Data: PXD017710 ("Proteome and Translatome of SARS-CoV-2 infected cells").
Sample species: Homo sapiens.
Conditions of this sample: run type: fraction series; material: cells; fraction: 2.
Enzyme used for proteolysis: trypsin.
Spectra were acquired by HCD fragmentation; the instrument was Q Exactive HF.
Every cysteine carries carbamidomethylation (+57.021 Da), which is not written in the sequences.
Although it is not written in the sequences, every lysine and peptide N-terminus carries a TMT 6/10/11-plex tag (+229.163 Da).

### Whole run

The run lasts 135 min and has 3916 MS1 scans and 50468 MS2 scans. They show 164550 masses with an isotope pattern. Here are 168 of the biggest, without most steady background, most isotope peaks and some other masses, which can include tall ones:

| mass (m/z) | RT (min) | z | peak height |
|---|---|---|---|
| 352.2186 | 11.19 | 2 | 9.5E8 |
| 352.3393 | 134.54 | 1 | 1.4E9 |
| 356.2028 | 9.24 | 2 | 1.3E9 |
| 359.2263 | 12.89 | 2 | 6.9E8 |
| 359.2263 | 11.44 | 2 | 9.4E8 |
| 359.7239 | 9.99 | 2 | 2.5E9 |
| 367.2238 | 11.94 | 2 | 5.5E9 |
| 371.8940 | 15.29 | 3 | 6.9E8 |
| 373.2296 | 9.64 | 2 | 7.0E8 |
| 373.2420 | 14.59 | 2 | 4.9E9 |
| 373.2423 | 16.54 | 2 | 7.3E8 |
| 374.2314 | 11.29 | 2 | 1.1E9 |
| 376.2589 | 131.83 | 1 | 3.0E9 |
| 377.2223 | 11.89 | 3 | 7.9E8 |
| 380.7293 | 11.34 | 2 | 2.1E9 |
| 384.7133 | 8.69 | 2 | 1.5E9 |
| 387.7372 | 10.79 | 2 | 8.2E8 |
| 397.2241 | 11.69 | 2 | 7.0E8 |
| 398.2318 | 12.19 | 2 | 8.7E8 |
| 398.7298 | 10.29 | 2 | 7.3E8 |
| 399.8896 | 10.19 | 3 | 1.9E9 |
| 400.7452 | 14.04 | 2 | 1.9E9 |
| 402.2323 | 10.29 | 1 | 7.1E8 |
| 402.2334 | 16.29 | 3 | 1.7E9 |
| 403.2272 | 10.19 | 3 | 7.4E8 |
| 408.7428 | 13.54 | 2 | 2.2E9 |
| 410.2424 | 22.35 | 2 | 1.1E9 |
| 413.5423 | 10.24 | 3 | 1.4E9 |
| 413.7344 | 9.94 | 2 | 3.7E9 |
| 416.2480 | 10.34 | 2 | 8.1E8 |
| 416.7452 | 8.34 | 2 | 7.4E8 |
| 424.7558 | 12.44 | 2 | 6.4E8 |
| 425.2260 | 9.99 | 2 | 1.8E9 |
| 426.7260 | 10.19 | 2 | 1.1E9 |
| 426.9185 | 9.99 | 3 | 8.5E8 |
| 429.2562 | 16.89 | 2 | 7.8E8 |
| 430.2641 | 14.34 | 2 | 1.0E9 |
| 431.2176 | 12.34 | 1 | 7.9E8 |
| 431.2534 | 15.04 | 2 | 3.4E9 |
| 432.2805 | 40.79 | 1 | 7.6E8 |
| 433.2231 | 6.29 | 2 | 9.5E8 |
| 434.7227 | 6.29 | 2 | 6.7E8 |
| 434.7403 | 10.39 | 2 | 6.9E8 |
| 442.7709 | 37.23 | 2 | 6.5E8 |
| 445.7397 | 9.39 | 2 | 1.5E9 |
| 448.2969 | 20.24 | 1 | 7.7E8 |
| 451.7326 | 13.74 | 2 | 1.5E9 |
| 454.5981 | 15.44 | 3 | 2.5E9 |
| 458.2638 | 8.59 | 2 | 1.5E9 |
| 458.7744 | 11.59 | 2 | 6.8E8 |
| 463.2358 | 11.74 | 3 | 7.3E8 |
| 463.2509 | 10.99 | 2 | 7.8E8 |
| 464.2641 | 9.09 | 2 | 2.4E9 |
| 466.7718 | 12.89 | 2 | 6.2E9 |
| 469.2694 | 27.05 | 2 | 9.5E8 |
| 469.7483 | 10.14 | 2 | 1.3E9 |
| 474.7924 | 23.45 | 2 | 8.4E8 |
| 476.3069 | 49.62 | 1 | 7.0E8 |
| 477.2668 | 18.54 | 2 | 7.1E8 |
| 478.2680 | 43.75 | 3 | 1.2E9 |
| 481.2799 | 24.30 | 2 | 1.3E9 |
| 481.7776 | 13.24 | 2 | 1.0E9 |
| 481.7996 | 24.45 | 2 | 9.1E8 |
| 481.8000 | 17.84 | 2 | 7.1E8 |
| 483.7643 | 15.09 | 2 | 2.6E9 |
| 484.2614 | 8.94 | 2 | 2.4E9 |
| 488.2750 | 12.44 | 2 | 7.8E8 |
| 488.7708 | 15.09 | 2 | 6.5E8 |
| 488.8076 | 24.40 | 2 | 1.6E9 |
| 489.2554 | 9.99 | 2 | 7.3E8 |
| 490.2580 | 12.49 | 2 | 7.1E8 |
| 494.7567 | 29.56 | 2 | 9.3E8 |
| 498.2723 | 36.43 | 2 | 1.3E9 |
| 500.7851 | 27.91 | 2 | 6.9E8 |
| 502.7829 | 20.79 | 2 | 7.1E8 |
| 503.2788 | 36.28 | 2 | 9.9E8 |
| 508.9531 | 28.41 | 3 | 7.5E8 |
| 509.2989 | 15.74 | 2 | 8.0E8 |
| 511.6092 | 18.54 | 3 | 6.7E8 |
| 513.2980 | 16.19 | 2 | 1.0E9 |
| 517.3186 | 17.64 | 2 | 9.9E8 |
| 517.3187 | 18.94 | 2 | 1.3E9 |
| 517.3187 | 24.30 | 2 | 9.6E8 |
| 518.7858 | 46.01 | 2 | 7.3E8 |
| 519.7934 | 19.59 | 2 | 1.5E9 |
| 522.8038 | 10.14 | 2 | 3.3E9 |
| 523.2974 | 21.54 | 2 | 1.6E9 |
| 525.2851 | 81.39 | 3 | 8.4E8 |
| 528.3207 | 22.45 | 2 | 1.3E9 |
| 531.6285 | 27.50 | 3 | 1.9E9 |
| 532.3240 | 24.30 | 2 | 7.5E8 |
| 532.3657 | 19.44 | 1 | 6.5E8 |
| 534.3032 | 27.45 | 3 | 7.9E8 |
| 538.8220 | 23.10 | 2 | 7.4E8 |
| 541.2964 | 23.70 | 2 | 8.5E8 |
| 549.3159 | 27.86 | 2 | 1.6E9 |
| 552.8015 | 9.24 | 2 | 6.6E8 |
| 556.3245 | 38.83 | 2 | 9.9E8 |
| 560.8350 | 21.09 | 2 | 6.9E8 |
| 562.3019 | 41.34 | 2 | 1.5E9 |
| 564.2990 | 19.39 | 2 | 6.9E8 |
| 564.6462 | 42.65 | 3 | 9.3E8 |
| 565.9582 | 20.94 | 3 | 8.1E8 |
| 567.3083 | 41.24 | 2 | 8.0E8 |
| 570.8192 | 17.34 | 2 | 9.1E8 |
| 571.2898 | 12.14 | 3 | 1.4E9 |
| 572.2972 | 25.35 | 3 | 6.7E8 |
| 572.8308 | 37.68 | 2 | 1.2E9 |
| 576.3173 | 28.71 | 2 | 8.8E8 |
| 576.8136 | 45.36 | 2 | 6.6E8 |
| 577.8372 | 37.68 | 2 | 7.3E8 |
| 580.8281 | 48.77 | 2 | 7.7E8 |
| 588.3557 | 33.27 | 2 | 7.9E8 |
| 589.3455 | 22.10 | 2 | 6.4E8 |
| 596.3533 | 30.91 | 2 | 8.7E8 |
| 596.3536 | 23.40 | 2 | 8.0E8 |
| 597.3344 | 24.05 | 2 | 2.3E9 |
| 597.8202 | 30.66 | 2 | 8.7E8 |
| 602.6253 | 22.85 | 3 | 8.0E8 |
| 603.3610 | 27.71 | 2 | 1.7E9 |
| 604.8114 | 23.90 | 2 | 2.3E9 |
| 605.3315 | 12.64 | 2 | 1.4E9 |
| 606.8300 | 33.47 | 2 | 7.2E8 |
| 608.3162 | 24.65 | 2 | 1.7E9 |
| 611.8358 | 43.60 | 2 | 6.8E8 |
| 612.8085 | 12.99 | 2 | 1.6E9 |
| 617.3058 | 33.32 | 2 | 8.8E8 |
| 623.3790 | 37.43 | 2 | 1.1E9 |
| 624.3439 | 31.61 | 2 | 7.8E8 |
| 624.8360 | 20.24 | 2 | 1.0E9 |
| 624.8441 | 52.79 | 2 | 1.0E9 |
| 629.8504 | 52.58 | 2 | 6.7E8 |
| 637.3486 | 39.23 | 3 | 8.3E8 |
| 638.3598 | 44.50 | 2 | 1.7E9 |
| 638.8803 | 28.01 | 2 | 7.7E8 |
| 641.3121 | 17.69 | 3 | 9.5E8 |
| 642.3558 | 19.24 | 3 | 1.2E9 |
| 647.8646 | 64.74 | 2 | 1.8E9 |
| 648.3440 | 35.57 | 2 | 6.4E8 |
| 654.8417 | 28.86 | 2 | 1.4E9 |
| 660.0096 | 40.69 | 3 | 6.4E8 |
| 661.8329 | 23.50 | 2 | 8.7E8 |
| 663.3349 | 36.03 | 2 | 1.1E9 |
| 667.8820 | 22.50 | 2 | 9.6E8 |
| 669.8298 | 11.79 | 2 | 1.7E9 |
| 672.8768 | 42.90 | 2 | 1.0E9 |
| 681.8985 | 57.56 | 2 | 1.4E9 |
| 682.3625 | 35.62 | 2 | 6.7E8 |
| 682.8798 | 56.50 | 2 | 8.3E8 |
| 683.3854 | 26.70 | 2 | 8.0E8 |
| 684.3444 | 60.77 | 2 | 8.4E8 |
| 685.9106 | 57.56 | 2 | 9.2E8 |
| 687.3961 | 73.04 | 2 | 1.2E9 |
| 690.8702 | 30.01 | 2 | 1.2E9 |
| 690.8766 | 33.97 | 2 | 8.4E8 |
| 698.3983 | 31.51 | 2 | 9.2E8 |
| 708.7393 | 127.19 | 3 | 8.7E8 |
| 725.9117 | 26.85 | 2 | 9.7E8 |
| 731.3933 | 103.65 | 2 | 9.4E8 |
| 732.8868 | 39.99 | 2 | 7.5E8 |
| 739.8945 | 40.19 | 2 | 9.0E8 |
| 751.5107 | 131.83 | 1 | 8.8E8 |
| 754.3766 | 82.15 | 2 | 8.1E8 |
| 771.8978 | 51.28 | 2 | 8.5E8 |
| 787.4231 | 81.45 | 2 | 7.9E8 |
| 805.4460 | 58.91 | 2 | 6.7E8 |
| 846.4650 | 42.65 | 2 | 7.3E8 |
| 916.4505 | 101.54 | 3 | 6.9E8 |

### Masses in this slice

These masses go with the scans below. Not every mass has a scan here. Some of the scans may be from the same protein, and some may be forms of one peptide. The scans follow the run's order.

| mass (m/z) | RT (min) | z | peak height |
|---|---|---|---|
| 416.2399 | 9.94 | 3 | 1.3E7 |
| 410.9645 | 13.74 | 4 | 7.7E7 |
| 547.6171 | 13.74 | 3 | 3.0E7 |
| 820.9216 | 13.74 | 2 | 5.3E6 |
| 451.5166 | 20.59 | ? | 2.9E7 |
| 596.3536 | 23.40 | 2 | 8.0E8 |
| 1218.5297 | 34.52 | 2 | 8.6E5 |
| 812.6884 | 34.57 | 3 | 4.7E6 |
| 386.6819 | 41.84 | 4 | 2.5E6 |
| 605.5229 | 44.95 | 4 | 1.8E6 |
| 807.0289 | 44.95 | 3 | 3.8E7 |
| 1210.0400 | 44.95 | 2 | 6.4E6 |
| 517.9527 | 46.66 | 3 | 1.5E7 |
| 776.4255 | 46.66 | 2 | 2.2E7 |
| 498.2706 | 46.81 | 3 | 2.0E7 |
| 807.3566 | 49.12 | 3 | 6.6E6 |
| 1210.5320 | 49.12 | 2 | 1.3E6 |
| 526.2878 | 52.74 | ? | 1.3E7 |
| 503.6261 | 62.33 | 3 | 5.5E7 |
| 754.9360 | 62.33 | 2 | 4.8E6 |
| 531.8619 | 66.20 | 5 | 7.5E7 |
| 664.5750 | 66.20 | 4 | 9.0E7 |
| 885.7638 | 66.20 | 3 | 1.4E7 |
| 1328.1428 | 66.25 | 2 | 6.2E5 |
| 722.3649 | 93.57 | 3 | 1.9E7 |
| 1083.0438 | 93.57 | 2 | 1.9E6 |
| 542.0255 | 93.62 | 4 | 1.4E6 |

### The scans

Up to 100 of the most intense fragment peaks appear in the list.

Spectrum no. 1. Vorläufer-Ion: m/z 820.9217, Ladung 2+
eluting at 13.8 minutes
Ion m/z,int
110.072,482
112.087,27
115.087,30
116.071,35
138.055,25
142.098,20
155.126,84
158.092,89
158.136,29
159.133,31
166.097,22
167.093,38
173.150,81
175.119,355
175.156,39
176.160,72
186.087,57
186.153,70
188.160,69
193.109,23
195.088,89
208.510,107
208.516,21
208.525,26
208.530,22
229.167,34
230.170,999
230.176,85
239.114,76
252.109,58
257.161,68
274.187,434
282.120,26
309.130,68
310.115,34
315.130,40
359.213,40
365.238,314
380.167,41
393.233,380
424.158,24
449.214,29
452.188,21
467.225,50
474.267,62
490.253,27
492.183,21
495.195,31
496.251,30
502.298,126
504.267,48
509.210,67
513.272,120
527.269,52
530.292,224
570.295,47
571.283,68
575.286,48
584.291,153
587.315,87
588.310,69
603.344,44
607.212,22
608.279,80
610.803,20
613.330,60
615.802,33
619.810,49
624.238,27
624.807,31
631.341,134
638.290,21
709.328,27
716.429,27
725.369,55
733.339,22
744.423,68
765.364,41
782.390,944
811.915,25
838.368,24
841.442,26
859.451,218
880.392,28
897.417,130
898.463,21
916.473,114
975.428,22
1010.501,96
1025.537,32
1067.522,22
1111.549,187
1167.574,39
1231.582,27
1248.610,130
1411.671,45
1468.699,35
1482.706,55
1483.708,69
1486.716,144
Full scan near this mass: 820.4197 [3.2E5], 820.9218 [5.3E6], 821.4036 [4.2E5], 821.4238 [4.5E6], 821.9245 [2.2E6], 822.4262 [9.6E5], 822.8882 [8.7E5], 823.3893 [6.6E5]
Assignment: YHTIN(deam)GHNAEVR, very high, 99%
Interpreted peaks: y1 = 175.119; y2 = 274.187; y4 = 474.267; y5 = 588.310; y6 = 725.369; y7 = 782.390; y8 = 897.417; y8++ = 449.214; y9 = 1010.501; y10 = 1111.549; y11 = 1248.610; y11++ = 624.807; b1 = 393.233; b2 = 530.292; b3 = 631.341; b4 = 744.423; b5 = 859.451; b6 = 916.473; b7++ = 527.269; b8 = 1167.574; b8++ = 584.291; b9++ = 619.810; y1-NH3 = 158.092; y2-NH3 = 257.161; y5-H2O = 570.295; y5-NH3 = 571.283; y7-NH3 = 765.364; y8-NH3 = 880.392; y11-NH3 = 1231.582; y11-H2O++ = 615.802; b3-H2O = 613.330; b5-H2O = 841.442; b6-H2O = 898.463; b8-H2O++ = 575.286; b9-H2O++ = 610.803; a1 = 365.238; a2 = 502.298; a3 = 603.344; a4 = 716.429; p-H2O++ = 811.915; int GH-CO = 167.093; int NA = 186.087; int GH = 195.088; int HT = 239.114; int HN = 252.109; int GHN = 309.130; int N(deam)GH = 310.115; int NAE = 315.130; int GHNA = 380.167; int N(deam)GHN = 424.158; int HNAE = 452.188; int HTIN(deam) = 467.225; immonium H = 110.072; immonium R-NH3 = 112.087; whole tag = 230.170

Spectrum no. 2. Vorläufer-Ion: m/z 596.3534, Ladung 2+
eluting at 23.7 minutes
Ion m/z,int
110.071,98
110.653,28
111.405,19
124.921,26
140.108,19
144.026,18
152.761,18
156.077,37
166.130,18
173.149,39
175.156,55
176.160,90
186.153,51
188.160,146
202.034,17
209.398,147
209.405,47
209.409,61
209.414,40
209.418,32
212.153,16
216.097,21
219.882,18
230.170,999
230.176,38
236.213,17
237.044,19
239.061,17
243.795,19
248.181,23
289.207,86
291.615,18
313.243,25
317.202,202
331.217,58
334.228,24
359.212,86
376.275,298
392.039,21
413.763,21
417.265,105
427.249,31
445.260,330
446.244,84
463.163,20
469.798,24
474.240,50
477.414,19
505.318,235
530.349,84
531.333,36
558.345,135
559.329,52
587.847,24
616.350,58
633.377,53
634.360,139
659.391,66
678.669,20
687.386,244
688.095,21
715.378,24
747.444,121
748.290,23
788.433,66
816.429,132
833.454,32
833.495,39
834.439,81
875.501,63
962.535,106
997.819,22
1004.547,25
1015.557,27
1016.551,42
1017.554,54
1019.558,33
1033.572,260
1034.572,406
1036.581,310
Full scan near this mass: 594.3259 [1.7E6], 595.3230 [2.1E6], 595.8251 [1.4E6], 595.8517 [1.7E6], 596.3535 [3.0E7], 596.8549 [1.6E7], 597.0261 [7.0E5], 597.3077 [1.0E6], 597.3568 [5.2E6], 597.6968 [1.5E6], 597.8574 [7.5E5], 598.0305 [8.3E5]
Assignment: GSALEEK, moderate, 75% or something unlisted, very low, 25%
Interpreted peaks: y1 = 376.275; y2 = 505.318; y3 = 634.360; y4 = 747.444; b3 = 445.260; b4 = 558.345; b5 = 687.386; b6 = 816.429; y3-H2O = 616.350; b3-H2O = 427.249; a3 = 417.265; a4 = 530.349; a5 = 659.391; a6 = 788.433; whole tag = 230.170

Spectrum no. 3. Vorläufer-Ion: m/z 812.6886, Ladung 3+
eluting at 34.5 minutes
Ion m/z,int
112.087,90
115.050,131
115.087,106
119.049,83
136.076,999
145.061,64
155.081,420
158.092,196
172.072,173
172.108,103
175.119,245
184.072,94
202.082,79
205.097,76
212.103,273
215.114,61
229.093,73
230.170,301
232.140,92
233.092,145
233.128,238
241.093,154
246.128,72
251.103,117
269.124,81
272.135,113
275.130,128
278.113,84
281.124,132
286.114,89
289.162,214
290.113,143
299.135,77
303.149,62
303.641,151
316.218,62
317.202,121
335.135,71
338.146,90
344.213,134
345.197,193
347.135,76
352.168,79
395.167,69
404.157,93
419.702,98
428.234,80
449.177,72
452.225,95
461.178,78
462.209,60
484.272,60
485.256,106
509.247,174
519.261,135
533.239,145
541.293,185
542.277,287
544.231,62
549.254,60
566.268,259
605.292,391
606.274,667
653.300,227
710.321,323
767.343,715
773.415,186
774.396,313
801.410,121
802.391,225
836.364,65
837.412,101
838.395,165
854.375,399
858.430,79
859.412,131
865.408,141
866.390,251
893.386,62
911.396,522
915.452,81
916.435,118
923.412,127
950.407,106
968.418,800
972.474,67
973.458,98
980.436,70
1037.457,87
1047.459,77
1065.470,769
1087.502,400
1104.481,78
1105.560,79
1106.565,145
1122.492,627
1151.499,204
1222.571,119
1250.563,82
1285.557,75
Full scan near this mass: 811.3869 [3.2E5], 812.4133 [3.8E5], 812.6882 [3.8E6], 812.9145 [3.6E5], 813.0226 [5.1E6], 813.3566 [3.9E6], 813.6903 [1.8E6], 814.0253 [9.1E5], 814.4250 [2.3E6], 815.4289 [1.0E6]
Assignment: N(deam)M(ox)GGPYGGGNYGPGGSGGSGGYGGR, high, 85% or something unlisted, very low, 15%
Interpreted peaks: y1 = 175.119; y2 = 232.140; y3 = 289.162; y4 = 452.225; y5 = 509.247; y6 = 566.268; y7 = 653.300; y8 = 710.321; y9 = 767.343; y10 = 854.375; y11 = 911.396; y12 = 968.418; y13 = 1065.470; y13++ = 533.239; y14 = 1122.492; y15 = 1285.557; b1 = 345.197; b3 = 549.254; b4 = 606.274; b6 = 866.390; b7 = 923.412; b8 = 980.436; b9 = 1037.457; b10 = 1151.499; y1-NH3 = 158.092; y2-NH3 = 215.114; y3-NH3 = 272.135; y10-H2O = 836.364; y11-H2O = 893.386; y12-H2O = 950.407; y13-H2O = 1047.459; y14-H2O = 1104.481; b2-CH4SO = 428.234; b3-CH4SO = 485.256; b4-CH4SO = 542.277; b6-CH4SO = 802.391; b7-CH4SO = 859.412; b8-CH4SO = 916.435; b9-CH4SO = 973.458; b10-CH4SO = 1087.502; b11-CH4SO = 1250.563; a1 = 317.202; a6 = 838.395; int GG = 115.050; int GS = 145.061; int GP = 155.081; int GN = 172.072; int GGS-H2O = 184.072; int GGS = 202.082; int GGP = 212.103; int GGN = 229.093; int GPGG = 269.124; int NY = 278.113; int GGGN = 286.114; int PGGS = 299.135; int GNY = 335.135; immonium R-NH3 = 112.087; immonium Y = 136.076; whole tag = 230.170

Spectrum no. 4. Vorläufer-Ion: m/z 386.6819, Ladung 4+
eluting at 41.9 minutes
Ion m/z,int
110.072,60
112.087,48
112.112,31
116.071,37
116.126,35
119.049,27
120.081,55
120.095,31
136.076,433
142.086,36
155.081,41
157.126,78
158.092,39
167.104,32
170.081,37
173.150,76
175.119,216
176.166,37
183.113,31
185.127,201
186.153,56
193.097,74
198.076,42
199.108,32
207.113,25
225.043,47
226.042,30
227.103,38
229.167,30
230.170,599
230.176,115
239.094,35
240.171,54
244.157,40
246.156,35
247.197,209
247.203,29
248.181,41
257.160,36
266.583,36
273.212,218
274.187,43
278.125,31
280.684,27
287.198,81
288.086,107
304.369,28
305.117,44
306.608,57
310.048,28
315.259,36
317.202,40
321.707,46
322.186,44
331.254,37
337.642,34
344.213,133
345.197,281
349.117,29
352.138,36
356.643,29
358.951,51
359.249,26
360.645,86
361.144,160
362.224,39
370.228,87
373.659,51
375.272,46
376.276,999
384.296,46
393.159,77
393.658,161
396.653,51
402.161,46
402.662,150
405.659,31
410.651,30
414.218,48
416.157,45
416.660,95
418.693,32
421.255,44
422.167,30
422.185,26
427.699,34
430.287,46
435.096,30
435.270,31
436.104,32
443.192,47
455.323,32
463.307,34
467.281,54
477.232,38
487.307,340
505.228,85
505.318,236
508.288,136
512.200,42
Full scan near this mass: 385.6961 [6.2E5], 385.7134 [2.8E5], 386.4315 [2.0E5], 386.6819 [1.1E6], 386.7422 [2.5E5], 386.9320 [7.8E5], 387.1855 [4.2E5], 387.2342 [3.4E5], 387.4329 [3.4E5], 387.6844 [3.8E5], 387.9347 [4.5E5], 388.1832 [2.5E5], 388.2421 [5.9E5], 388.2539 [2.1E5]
Assignment: no reliable match

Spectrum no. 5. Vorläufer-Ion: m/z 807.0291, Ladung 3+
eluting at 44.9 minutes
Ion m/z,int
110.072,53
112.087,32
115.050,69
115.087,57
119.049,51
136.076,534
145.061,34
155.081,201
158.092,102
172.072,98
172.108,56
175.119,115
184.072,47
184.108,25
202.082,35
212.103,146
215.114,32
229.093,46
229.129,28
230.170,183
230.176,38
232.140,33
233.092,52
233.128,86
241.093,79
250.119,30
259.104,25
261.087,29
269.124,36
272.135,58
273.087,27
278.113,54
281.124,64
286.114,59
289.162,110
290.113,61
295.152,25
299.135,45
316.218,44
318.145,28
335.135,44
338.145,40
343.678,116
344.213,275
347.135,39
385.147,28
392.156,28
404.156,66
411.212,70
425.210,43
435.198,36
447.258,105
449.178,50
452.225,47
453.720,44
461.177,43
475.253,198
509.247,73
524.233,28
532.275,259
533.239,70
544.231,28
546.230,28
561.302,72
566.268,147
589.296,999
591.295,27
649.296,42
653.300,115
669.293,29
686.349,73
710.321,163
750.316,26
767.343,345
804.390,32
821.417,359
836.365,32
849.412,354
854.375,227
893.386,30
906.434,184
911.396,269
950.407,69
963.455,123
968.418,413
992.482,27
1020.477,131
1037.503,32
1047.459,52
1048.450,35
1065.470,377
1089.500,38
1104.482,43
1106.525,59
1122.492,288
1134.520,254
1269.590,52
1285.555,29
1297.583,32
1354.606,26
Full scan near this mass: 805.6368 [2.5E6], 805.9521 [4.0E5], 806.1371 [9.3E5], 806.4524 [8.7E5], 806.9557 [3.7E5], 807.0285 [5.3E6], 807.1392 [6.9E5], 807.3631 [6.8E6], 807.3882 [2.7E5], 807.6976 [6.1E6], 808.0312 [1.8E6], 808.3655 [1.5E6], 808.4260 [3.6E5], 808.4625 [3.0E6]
Against scan 3, the neutral mass is about 16.98 Da lighter. Shared peaks include scan 3's y9, y10, y11, y12, y13, y13++, y14 and y15. Shifted by that mass: that scan's b3 to 532.275, b4 to 589.296, b6 to 849.412, b7 to 906.434, b8 to 963.455.
Assignment: NMGGPYGGGNYGPGGSGGSGGYGGR, very high, 99%
Interpreted peaks: y1 = 175.119; y2 = 232.140; y3 = 289.162; y4 = 452.225; y5 = 509.247; y6 = 566.268; y7 = 653.300; y8 = 710.321; y9 = 767.343; y10 = 854.375; y11 = 911.396; y12 = 968.418; y13 = 1065.470; y13++ = 533.239; y14 = 1122.492; y15 = 1285.555; b1 = 344.213; b2 = 475.253; b3 = 532.275; b4 = 589.296; b5 = 686.349; b6 = 849.412; b7 = 906.434; b8 = 963.455; b9 = 1020.477; b10 = 1134.520; b11 = 1297.583; b12 = 1354.606; y1-NH3 = 158.092; y2-NH3 = 215.114; y3-NH3 = 272.135; y4-NH3 = 435.198; y7-H2O++ = 318.145; y9-NH3 = 750.316; y10-H2O = 836.365; y11-H2O = 893.386; y12-H2O = 950.407; y13-H2O = 1047.459; y13-NH3 = 1048.450; y13-H2O++ = 524.233; y14-H2O = 1104.482; a1 = 316.218; a2 = 447.258; a4 = 561.302; a6 = 821.417; a9 = 992.482; a10 = 1106.525; a11 = 1269.590; int GG = 115.050; int GS = 145.061; int GP = 155.081; int GN = 172.072; int GGS-H2O = 184.072; int GGS = 202.082; int GGP = 212.103; int GGN = 229.093; int NY-CO = 250.119; int GGSG = 259.104; int GPGG = 269.124; int NY = 278.113; int GGGN = 286.114; int PGGS = 299.135; int GNY = 335.135; int GGNY = 392.156; int PYGGGN = 546.230; immonium R-NH3 = 112.087; immonium Y = 136.076; whole tag = 230.170

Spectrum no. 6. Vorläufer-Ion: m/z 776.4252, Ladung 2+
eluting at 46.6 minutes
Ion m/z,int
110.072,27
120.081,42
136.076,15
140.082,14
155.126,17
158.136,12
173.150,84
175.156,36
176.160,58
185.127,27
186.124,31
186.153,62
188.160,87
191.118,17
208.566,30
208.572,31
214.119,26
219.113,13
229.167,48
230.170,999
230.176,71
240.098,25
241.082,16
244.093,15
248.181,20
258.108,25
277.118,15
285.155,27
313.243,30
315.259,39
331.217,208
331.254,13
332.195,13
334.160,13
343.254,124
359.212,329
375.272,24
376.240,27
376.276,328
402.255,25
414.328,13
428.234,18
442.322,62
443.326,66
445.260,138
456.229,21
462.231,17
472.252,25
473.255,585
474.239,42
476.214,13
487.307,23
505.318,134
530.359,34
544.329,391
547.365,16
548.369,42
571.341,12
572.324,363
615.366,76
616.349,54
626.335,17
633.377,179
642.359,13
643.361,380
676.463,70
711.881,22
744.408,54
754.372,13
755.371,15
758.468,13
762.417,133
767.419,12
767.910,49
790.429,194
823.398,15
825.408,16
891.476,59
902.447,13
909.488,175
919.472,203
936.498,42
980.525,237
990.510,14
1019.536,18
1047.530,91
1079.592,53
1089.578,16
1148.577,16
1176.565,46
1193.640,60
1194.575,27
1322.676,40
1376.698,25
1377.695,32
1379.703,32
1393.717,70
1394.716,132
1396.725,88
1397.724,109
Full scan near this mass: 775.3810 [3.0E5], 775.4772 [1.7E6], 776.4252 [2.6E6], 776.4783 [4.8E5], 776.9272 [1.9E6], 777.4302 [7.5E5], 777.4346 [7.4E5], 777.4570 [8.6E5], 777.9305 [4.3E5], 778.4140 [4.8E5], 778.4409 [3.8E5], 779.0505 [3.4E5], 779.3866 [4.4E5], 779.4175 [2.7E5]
Assignment: ENVAFEQEK, very high, 99%
Interpreted peaks: y1 = 376.276; y2 = 505.318; y3 = 633.377; y4 = 762.417; y5 = 909.488; y6 = 980.525; y7 = 1079.592; y8 = 1193.640; b1 = 359.212; b2 = 473.255; b3 = 572.324; b4 = 643.361; b5 = 790.429; b6 = 919.472; b7 = 1047.530; b8 = 1176.565; y2-H2O = 487.307; y3-H2O = 615.366; y3-NH3 = 616.349; y4-H2O = 744.408; y5-H2O = 891.476; b2-NH3 = 456.229; b4-NH3 = 626.335; b6-NH3 = 902.447; a1 = 331.217; a2 = 445.260; a3 = 544.329; a7 = 1019.536; a8 = 1148.577; p-H2O++ = 767.419; p-NH3++ = 767.910; int NV-CO = 186.124; int AF-CO = 191.118; int NV = 214.119; int AF = 219.113; int EQ-H2O = 240.098; int EQ = 258.108; int FE = 277.118; int NVA = 285.155; int AFEQ = 476.214; immonium F = 120.081; whole tag = 230.170

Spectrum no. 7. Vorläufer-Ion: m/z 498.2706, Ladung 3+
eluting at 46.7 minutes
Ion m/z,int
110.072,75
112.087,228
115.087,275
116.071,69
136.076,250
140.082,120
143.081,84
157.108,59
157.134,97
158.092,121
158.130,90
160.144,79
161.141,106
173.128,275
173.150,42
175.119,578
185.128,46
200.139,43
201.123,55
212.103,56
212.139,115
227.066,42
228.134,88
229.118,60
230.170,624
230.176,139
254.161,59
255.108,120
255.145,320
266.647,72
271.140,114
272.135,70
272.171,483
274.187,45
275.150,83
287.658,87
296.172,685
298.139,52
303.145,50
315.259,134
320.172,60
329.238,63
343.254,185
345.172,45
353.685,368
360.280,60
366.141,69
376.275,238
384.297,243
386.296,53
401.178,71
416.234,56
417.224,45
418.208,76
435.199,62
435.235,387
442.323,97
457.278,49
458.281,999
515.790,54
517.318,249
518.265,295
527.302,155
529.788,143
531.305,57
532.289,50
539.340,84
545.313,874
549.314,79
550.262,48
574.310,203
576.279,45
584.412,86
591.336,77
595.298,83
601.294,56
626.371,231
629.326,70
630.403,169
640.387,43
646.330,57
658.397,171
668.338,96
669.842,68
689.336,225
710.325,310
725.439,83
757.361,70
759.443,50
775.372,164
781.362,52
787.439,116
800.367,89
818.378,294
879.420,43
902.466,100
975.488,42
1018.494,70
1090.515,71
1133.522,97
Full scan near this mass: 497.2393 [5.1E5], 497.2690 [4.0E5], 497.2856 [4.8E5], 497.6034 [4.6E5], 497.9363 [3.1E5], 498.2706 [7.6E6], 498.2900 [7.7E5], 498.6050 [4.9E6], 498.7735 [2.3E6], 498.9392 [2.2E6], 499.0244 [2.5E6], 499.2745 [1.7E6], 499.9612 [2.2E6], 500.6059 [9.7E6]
Assignment: IDSIEDRYPR, very high, 99%
Interpreted peaks: y1 = 175.119; y2 = 272.171; y3 = 435.235; y4 = 591.336; y4++ = 296.172; y5++ = 353.685; y6++ = 418.208; y8++ = 518.265; b1 = 343.254; b2 = 458.281; b3 = 545.313; b4 = 658.397; b5 = 787.439; b6 = 902.466; b7++ = 529.788; y1-H2O = 157.108; y1-NH3 = 158.092; y2-H2O = 254.161; y2-NH3 = 255.145; y3-H2O = 417.224; y4-NH3 = 574.310; y4-NH3++ = 287.658; y5-NH3 = 689.336; y5-NH3++ = 345.172; y6-NH3 = 818.378; y8-NH3 = 1018.494; y9-NH3 = 1133.522; b3-H2O = 527.302; b4-H2O = 640.387; a1 = 315.259; a3 = 517.318; a4 = 630.403; a5 = 759.443; int SI-CO = 173.128; int SI = 201.123; int DR = 272.135; int RY = 320.172; int EDR = 401.178; int DRY = 435.199; immonium R-NH3 = 112.087; immonium Y = 136.076; whole tag = 230.170

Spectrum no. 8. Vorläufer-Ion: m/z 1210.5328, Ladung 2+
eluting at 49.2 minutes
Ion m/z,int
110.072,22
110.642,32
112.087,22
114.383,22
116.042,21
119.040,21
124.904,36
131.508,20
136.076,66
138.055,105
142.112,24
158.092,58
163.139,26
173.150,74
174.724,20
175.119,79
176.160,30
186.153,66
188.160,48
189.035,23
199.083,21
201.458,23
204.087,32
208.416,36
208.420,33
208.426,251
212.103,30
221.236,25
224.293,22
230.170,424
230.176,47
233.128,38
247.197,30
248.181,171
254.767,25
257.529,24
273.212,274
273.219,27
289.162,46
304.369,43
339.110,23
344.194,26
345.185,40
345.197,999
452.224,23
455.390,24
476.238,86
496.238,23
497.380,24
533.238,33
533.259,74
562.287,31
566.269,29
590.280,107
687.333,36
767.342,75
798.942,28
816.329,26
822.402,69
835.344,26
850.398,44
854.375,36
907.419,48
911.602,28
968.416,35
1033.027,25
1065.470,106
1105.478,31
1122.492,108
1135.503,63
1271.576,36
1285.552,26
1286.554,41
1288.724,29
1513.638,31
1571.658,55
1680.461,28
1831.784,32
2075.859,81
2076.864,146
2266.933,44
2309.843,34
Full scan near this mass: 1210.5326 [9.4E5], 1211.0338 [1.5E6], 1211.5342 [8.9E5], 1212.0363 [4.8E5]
Compared with scan 5, the neutral mass is about 0.99 Da heavier. The peaks in common include that scan's y6, y9, y10, y12, y13, y13++, y14 and y15. Shifted by that mass: that scan's b1 to 345.197, b2 to 476.238, b3 to 533.259, b4 to 590.280, b5 to 687.333.
Assignment: N(deam)MGGPYGGGNYGPGGSGGSGGYGGR, very high, 99%
Interpreted peaks: y1 = 175.119; y3 = 289.162; y4 = 452.224; y6 = 566.269; y9 = 767.342; y10 = 854.375; y12 = 968.416; y13 = 1065.470; y13++ = 533.238; y14 = 1122.492; y15 = 1285.552; y18 = 1513.638; y24 = 2075.859; b1 = 345.197; b2 = 476.238; b3 = 533.259; b4 = 590.280; b5 = 687.333; b6 = 850.398; b7 = 907.419; b10 = 1135.503; y1-NH3 = 158.092; a4 = 562.287; a6 = 822.402; int GGP = 212.103; immonium R-NH3 = 112.087; immonium Y = 136.076; whole tag = 230.170; y15 isotope = 1286.554; y24 isotope = 2076.864

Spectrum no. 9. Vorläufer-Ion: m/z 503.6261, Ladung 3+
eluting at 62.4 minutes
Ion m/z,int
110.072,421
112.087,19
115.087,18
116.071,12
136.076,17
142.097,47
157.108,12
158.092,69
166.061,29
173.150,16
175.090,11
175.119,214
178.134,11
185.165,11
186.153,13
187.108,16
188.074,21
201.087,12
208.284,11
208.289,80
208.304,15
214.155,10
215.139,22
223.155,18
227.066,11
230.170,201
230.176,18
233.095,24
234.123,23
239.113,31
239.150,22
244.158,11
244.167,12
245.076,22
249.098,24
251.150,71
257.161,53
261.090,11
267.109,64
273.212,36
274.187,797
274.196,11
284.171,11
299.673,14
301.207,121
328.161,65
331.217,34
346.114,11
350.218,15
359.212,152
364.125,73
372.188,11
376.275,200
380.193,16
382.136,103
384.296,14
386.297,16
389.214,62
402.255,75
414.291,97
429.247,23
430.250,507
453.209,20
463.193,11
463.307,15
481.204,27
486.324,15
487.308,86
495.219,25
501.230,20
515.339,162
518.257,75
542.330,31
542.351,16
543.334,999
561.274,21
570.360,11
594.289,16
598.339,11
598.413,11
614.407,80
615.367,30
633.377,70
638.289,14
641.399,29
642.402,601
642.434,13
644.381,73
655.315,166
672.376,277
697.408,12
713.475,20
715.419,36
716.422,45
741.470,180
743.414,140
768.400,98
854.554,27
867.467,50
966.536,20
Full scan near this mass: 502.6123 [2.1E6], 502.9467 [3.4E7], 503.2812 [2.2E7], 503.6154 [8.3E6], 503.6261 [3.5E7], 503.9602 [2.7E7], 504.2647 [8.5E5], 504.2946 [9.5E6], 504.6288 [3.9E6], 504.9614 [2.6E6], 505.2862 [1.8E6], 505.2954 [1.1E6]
Assignment: EALVVLHEDVR, very high, 99%
Interpreted peaks: y1 = 175.119; y2 = 274.187; y3 = 389.214; y4 = 518.257; y5 = 655.315; y5++ = 328.161; y6 = 768.400; y7 = 867.467; y8 = 966.536; b1 = 359.212; b2 = 430.250; b3 = 543.334; b4 = 642.402; b5 = 741.470; b6 = 854.554; y1-H2O = 157.108; y1-NH3 = 158.092; y2-NH3 = 257.161; y3-NH3 = 372.188; y4-NH3 = 501.230; y5-NH3 = 638.289; b7-H2O++ = 487.308; a1 = 331.217; a2 = 402.255; a3 = 515.339; a4 = 614.407; a5 = 713.475; int LH-CO = 223.155; int ED-H2O = 227.066; int HE-CO = 239.113; int ED = 245.076; int HE-H2O = 249.098; int LH = 251.150; int HE = 267.109; int VLH = 350.218; int HED-H2O = 364.125; int LHE = 380.193; int HED = 382.136; int HEDV = 481.204; int LHED = 495.219; immonium H = 110.072; immonium R-NH3 = 112.087; whole tag = 230.170

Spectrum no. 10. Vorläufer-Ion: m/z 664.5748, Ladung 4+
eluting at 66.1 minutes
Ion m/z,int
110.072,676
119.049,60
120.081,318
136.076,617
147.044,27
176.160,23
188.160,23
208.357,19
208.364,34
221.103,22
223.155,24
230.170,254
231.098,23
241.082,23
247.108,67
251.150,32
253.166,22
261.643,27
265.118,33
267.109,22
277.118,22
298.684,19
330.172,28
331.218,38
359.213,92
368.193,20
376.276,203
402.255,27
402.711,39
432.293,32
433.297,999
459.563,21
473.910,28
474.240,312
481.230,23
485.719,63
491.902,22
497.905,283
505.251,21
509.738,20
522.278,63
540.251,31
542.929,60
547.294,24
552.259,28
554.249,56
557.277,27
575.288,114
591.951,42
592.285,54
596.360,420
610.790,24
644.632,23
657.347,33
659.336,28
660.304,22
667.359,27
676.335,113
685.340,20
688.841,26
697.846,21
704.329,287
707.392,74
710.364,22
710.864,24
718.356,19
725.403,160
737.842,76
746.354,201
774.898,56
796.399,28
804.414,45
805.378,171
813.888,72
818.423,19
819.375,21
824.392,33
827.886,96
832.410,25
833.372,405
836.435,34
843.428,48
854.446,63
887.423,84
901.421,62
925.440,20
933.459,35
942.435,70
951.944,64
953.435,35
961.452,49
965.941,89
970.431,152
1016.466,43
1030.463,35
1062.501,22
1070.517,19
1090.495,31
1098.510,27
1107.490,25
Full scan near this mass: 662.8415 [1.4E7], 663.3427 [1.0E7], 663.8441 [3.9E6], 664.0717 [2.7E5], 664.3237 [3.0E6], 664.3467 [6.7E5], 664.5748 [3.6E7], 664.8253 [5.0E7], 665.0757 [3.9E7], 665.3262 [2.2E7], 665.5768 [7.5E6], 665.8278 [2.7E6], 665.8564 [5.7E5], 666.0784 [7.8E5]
Assignment: EDTEEHHLRDYFEEYGK, very high, 99%
Interpreted peaks: y1 = 376.276; y2 = 433.297; y3 = 596.360; y3++ = 298.684; y4 = 725.403; y5 = 854.446; y9++ = 718.356; y10++ = 774.898; y11++ = 843.428; b1 = 359.213; b2 = 474.240; b3 = 575.288; b4 = 704.329; b5 = 833.372; b6 = 970.431; b6++ = 485.719; b7 = 1107.490; b7++ = 554.249; b8++ = 610.790; b9++ = 688.841; b9+++ = 459.563; b10++ = 746.354; b10+++ = 497.905; b11++ = 827.886; b11+++ = 552.259; b12++ = 901.421; b13++ = 965.941; b14++ = 1030.463; y4-H2O = 707.392; y5-H2O = 836.435; b3-H2O = 557.277; b10-NH3++ = 737.842; b11-NH3++ = 819.375; a1 = 331.218; a3 = 547.294; a4 = 676.335; a5 = 805.378; a6 = 942.435; int HL-CO = 223.155; int TE = 231.098; int HL = 251.150; int EH = 267.109; int FE = 277.118; int HLRD = 522.278; immonium H = 110.072; immonium F = 120.081; immonium Y = 136.076; whole tag = 230.170

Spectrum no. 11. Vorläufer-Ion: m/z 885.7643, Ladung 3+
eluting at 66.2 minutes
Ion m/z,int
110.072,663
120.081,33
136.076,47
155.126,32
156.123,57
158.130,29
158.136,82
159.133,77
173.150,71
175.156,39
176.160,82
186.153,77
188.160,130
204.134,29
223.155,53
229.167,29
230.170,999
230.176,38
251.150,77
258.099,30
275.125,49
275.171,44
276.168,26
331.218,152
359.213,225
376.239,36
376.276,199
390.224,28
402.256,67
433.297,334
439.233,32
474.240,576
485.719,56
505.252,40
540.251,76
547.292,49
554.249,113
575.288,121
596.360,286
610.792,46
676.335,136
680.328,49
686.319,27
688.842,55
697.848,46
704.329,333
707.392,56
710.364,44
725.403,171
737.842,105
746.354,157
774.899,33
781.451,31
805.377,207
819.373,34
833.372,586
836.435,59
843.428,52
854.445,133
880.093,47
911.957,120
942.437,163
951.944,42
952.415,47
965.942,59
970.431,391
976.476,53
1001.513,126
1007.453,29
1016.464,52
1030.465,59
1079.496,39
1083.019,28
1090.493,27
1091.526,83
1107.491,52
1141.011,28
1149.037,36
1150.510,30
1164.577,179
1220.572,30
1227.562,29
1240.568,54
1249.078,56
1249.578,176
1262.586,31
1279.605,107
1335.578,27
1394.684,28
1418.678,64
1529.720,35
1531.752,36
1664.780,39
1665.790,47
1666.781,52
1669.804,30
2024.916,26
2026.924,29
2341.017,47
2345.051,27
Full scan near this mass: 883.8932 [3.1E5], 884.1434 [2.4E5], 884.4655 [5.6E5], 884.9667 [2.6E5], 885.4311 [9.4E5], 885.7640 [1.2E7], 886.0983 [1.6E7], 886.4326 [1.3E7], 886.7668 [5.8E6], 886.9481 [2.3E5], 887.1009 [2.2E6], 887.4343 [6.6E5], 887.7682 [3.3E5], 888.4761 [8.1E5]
The same neutral mass as scan 10, in a different charge state and at about the same time. Recurring here: scan 10's b14++, y1, y2, y3, y4, y5, y10++ and y11++.
Assignment: EDTEEHHLRDYFEEYGK, very high, 99%
Interpreted peaks: y1 = 376.276; y2 = 433.297; y3 = 596.360; y4 = 725.403; y5 = 854.445; y6 = 1001.513; y7 = 1164.577; y8 = 1279.605; y10++ = 774.899; y11++ = 843.428; y12++ = 911.957; y13++ = 976.476; y15++ = 1091.526; y16++ = 1149.037; b1 = 359.213; b2 = 474.240; b3 = 575.288; b4 = 704.329; b5 = 833.372; b6 = 970.431; b6++ = 485.719; b7 = 1107.491; b7++ = 554.249; b8 = 1220.572; b8++ = 610.792; b9++ = 688.842; b10++ = 746.354; b13++ = 965.942; b14++ = 1030.465; y4-H2O = 707.392; y5-H2O = 836.435; y8-NH3 = 1262.586; y9-NH3 = 1418.678; y10-NH3 = 1531.752; y15-NH3++ = 1083.019; b4-H2O = 686.319; b6-H2O = 952.415; b9-NH3++ = 680.328; b10-NH3++ = 737.842; b11-NH3++ = 819.373; a1 = 331.218; a3 = 547.292; a4 = 676.335; a5 = 805.377; a6 = 942.437; a7 = 1079.496; p-NH3+++ = 880.093; int HL-CO = 223.155; int HL = 251.150; int HH = 275.125; immonium H = 110.072; immonium F = 120.081; immonium Y = 136.076; whole tag = 230.170

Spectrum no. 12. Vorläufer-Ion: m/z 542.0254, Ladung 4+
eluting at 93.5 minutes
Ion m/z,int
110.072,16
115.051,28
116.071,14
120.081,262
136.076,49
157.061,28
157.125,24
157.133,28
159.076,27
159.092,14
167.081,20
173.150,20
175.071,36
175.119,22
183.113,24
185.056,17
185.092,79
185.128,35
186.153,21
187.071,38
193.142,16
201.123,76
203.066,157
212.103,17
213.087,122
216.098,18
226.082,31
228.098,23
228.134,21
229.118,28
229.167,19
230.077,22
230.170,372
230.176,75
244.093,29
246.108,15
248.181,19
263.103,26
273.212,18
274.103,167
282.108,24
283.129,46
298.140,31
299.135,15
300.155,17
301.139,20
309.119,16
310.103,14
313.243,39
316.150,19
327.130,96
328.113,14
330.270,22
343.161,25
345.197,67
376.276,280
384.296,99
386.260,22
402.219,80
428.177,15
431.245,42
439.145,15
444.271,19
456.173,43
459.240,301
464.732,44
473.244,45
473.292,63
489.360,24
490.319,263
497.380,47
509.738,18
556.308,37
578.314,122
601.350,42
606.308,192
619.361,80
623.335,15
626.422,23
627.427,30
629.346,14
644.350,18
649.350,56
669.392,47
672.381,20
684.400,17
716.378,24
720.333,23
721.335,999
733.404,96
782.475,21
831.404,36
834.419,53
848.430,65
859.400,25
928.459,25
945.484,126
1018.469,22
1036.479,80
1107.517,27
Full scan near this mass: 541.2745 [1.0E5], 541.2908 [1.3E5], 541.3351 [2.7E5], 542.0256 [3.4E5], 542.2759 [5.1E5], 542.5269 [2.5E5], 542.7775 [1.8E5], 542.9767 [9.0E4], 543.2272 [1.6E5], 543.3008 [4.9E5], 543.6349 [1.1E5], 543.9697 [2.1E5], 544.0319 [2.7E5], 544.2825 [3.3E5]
Assignment: DGGFDLSDALPDNENK, very high, 99%
Interpreted peaks: y1 = 376.276; y2 = 490.319; y3 = 619.361; y4 = 733.404; y5 = 848.430; y6 = 945.484; y6++ = 473.244; b1 = 345.197; b2 = 402.219; b3 = 459.240; b4 = 606.308; b5 = 721.335; b6 = 834.419; b8 = 1036.479; b9 = 1107.517; y2-NH3 = 473.292; y3-H2O = 601.350; y4-NH3 = 716.378; y5-NH3 = 831.404; y6-NH3 = 928.459; y6-NH3++ = 464.732; b8-H2O = 1018.469; a3 = 431.245; a4 = 578.314; int GG = 115.051; int AL-CO = 157.133; int DA-CO = 159.076; int SD-CO = 175.071; int LS-H2O = 183.113; int SD-H2O = 185.056; int PD-CO = 185.092; int AL = 185.128; int DA = 187.071; int LS = 201.123; int SD = 203.066; int PD = 213.087; int NE-CO = 216.098; int NE-H2O = 226.082; int DL = 229.118; int DN = 230.077; int NE = 244.093; int FD = 263.103; int SDA = 274.103; int DLS-H2O = 298.140; int DAL = 300.155; int DLS = 316.150; int PDN = 327.130; int PDNE = 456.173; immonium F = 120.081; whole tag = 230.170

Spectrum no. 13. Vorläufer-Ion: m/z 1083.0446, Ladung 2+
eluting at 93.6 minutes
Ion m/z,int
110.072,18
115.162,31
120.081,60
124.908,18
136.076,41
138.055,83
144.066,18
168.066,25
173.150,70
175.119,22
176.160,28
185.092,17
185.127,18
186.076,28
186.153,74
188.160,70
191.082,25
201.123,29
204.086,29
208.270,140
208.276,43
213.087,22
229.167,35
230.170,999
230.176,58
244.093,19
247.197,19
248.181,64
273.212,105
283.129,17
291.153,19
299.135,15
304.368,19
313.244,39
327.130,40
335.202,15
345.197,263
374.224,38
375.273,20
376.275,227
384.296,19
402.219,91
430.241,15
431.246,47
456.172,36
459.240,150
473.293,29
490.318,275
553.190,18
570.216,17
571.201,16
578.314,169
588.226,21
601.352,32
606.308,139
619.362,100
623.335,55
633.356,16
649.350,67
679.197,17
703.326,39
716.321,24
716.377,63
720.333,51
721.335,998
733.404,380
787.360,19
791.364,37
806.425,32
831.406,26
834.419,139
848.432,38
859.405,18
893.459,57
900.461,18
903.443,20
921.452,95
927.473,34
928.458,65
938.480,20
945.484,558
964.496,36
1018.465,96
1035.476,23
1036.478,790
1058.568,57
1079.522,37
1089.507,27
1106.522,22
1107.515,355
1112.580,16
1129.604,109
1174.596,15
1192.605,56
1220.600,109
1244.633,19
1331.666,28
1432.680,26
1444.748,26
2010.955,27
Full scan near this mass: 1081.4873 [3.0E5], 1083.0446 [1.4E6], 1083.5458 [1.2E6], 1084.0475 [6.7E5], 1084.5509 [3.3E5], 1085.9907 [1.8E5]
Same neutral mass as scan 12, in a different charge state and at about the same time. Recurring here: that scan's b8, b9, y1, y2, y3, y4, y5 and y6.
Assignment: DGGFDLSDALPDNENK, very high, 99%
Interpreted peaks: y1 = 376.275; y2 = 490.318; y3 = 619.362; y4 = 733.404; y5 = 848.432; y6 = 945.484; y7 = 1058.568; y8 = 1129.604; y9 = 1244.633; y10 = 1331.666; y11 = 1444.748; b1 = 345.197; b2 = 402.219; b3 = 459.240; b4 = 606.308; b5 = 721.335; b6 = 834.419; b7 = 921.452; b8 = 1036.478; b9 = 1107.515; b10 = 1220.600; b12 = 1432.680; y2-NH3 = 473.293; y3-H2O = 601.352; y4-NH3 = 716.377; y5-NH3 = 831.406; y6-H2O = 927.473; y6-NH3 = 928.458; y8-NH3 = 1112.580; b5-H2O = 703.326; b7-H2O = 903.443; b8-H2O = 1018.465; b9-H2O = 1089.507; a2 = 374.224; a3 = 431.246; a4 = 578.314; a6 = 806.425; a7 = 893.459; a9 = 1079.522; a10 = 1192.605; int PD-CO = 185.092; int AL = 185.127; int LS = 201.123; int PD = 213.087; int NE = 244.093; int PDN = 327.130; int PDNE = 456.172; int PDNEN = 570.216; immonium F = 120.081; whole tag = 230.170

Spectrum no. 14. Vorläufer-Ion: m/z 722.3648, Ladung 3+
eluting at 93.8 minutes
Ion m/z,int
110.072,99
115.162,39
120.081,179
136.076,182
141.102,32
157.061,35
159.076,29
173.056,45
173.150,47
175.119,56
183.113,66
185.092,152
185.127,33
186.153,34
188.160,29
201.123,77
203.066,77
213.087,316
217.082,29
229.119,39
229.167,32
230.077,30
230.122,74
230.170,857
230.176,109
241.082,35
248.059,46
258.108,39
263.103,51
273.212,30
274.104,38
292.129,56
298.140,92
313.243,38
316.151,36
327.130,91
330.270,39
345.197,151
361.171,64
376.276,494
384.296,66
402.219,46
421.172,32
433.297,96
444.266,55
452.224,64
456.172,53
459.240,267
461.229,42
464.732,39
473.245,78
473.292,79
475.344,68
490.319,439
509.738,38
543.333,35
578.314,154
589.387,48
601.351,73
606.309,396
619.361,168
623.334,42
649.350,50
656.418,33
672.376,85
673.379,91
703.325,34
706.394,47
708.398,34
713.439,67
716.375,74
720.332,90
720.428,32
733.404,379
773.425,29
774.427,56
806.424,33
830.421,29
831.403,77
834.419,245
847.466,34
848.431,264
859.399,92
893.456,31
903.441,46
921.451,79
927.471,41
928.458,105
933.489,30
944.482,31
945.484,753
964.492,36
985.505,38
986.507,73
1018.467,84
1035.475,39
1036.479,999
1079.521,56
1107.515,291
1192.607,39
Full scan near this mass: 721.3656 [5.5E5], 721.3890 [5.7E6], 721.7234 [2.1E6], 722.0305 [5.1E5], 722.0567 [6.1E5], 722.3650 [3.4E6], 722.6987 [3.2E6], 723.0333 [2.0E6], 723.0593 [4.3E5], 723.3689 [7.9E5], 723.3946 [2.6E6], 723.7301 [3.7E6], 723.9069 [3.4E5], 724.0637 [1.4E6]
The same neutral mass as scan 12, at another charge and at about the same time. Shared peaks include scan 12's b9, y1, y2, y3, y4, y5, y6 and y6++.
Assignment: DGGFDLSDALPDNENK, very high, 99%
Interpreted peaks: y1 = 376.276; y2 = 490.319; y3 = 619.361; y4 = 733.404; y5 = 848.431; y6 = 945.484; y6++ = 473.245; b1 = 345.197; b2 = 402.219; b3 = 459.240; b4 = 606.309; b6 = 834.419; b7 = 921.451; b8 = 1036.479; b9 = 1107.515; y2-NH3 = 473.292; y3-H2O = 601.351; y4-NH3 = 716.375; y5-H2O = 830.421; y5-NH3 = 831.403; y6-H2O = 927.471; y6-NH3 = 928.458; y6-NH3++ = 464.732; b5-H2O = 703.325; b7-H2O = 903.441; b8-H2O = 1018.467; a4 = 578.314; a6 = 806.424; a7 = 893.456; a9 = 1079.521; int LS-H2O = 183.113; int PD-CO = 185.092; int AL = 185.127; int LS = 201.123; int SD = 203.066; int PD = 213.087; int DL = 229.119; int DN = 230.077; int FD = 263.103; int SDA = 274.104; int DLS-H2O = 298.140; int DLS = 316.151; int PDN = 327.130; int PDNE = 456.172; immonium F = 120.081; whole tag = 230.170

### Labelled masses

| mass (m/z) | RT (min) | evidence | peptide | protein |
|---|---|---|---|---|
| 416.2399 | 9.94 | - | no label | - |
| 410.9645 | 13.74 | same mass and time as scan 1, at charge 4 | YHTIN(deam)GHNAEVR | HNRNPA2B1 |
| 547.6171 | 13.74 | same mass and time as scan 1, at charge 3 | YHTIN(deam)GHNAEVR | HNRNPA2B1 |
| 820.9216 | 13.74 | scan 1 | YHTIN(deam)GHNAEVR | HNRNPA2B1 |
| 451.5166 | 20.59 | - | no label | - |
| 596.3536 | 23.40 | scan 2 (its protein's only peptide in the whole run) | GSALEEK (uncertain) | TNFSF13B, if the peptide is right (rests on one peptide) |
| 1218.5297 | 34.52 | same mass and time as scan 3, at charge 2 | N(deam)M(ox)GGPYGGGNYGPGGSGGSGGYGGR | HNRNPA2B1 |
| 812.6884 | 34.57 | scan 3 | N(deam)M(ox)GGPYGGGNYGPGGSGGSGGYGGR | HNRNPA2B1 |
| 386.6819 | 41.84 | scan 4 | no label | - |
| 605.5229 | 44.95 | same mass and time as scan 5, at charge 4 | NMGGPYGGGNYGPGGSGGSGGYGGR | HNRNPA2B1 |
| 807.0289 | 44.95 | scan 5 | NMGGPYGGGNYGPGGSGGSGGYGGR | HNRNPA2B1 |
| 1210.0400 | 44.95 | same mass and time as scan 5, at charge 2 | NMGGPYGGGNYGPGGSGGSGGYGGR | HNRNPA2B1 |
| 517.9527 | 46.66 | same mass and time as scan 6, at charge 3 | ENVAFEQEK | LACTB |
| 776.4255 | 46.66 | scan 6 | ENVAFEQEK | LACTB |
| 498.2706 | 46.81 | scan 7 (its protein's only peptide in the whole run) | IDSIEDRYPR | FADD (rests on one peptide) |
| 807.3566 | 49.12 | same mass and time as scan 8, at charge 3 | N(deam)MGGPYGGGNYGPGGSGGSGGYGGR | HNRNPA2B1 |
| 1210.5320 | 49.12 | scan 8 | N(deam)MGGPYGGGNYGPGGSGGSGGYGGR | HNRNPA2B1 |
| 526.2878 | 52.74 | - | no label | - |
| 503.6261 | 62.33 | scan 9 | EALVVLHEDVR | ACSF2 |
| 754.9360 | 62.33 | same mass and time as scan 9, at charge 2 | EALVVLHEDVR | ACSF2 |
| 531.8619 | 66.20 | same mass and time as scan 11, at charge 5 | EDTEEHHLRDYFEEYGK | HNRNPA2B1 |
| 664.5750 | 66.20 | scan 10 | EDTEEHHLRDYFEEYGK | HNRNPA2B1 |
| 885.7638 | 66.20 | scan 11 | EDTEEHHLRDYFEEYGK | HNRNPA2B1 |
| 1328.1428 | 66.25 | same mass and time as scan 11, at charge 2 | EDTEEHHLRDYFEEYGK | HNRNPA2B1 |
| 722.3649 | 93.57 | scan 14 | DGGFDLSDALPDNENK | CD99 |
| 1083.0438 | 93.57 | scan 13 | DGGFDLSDALPDNENK | CD99 |
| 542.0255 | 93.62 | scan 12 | DGGFDLSDALPDNENK | CD99 |

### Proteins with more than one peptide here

- Scans 1, 3, 5, 8, 10 and 11: 3 peptides of Heterogeneous nuclear ribonucleoproteins A2/B1 (HNRNPA2B1, P22626). These scans cover residues 121-137, 174-185 and 326-350 of its 353 residues.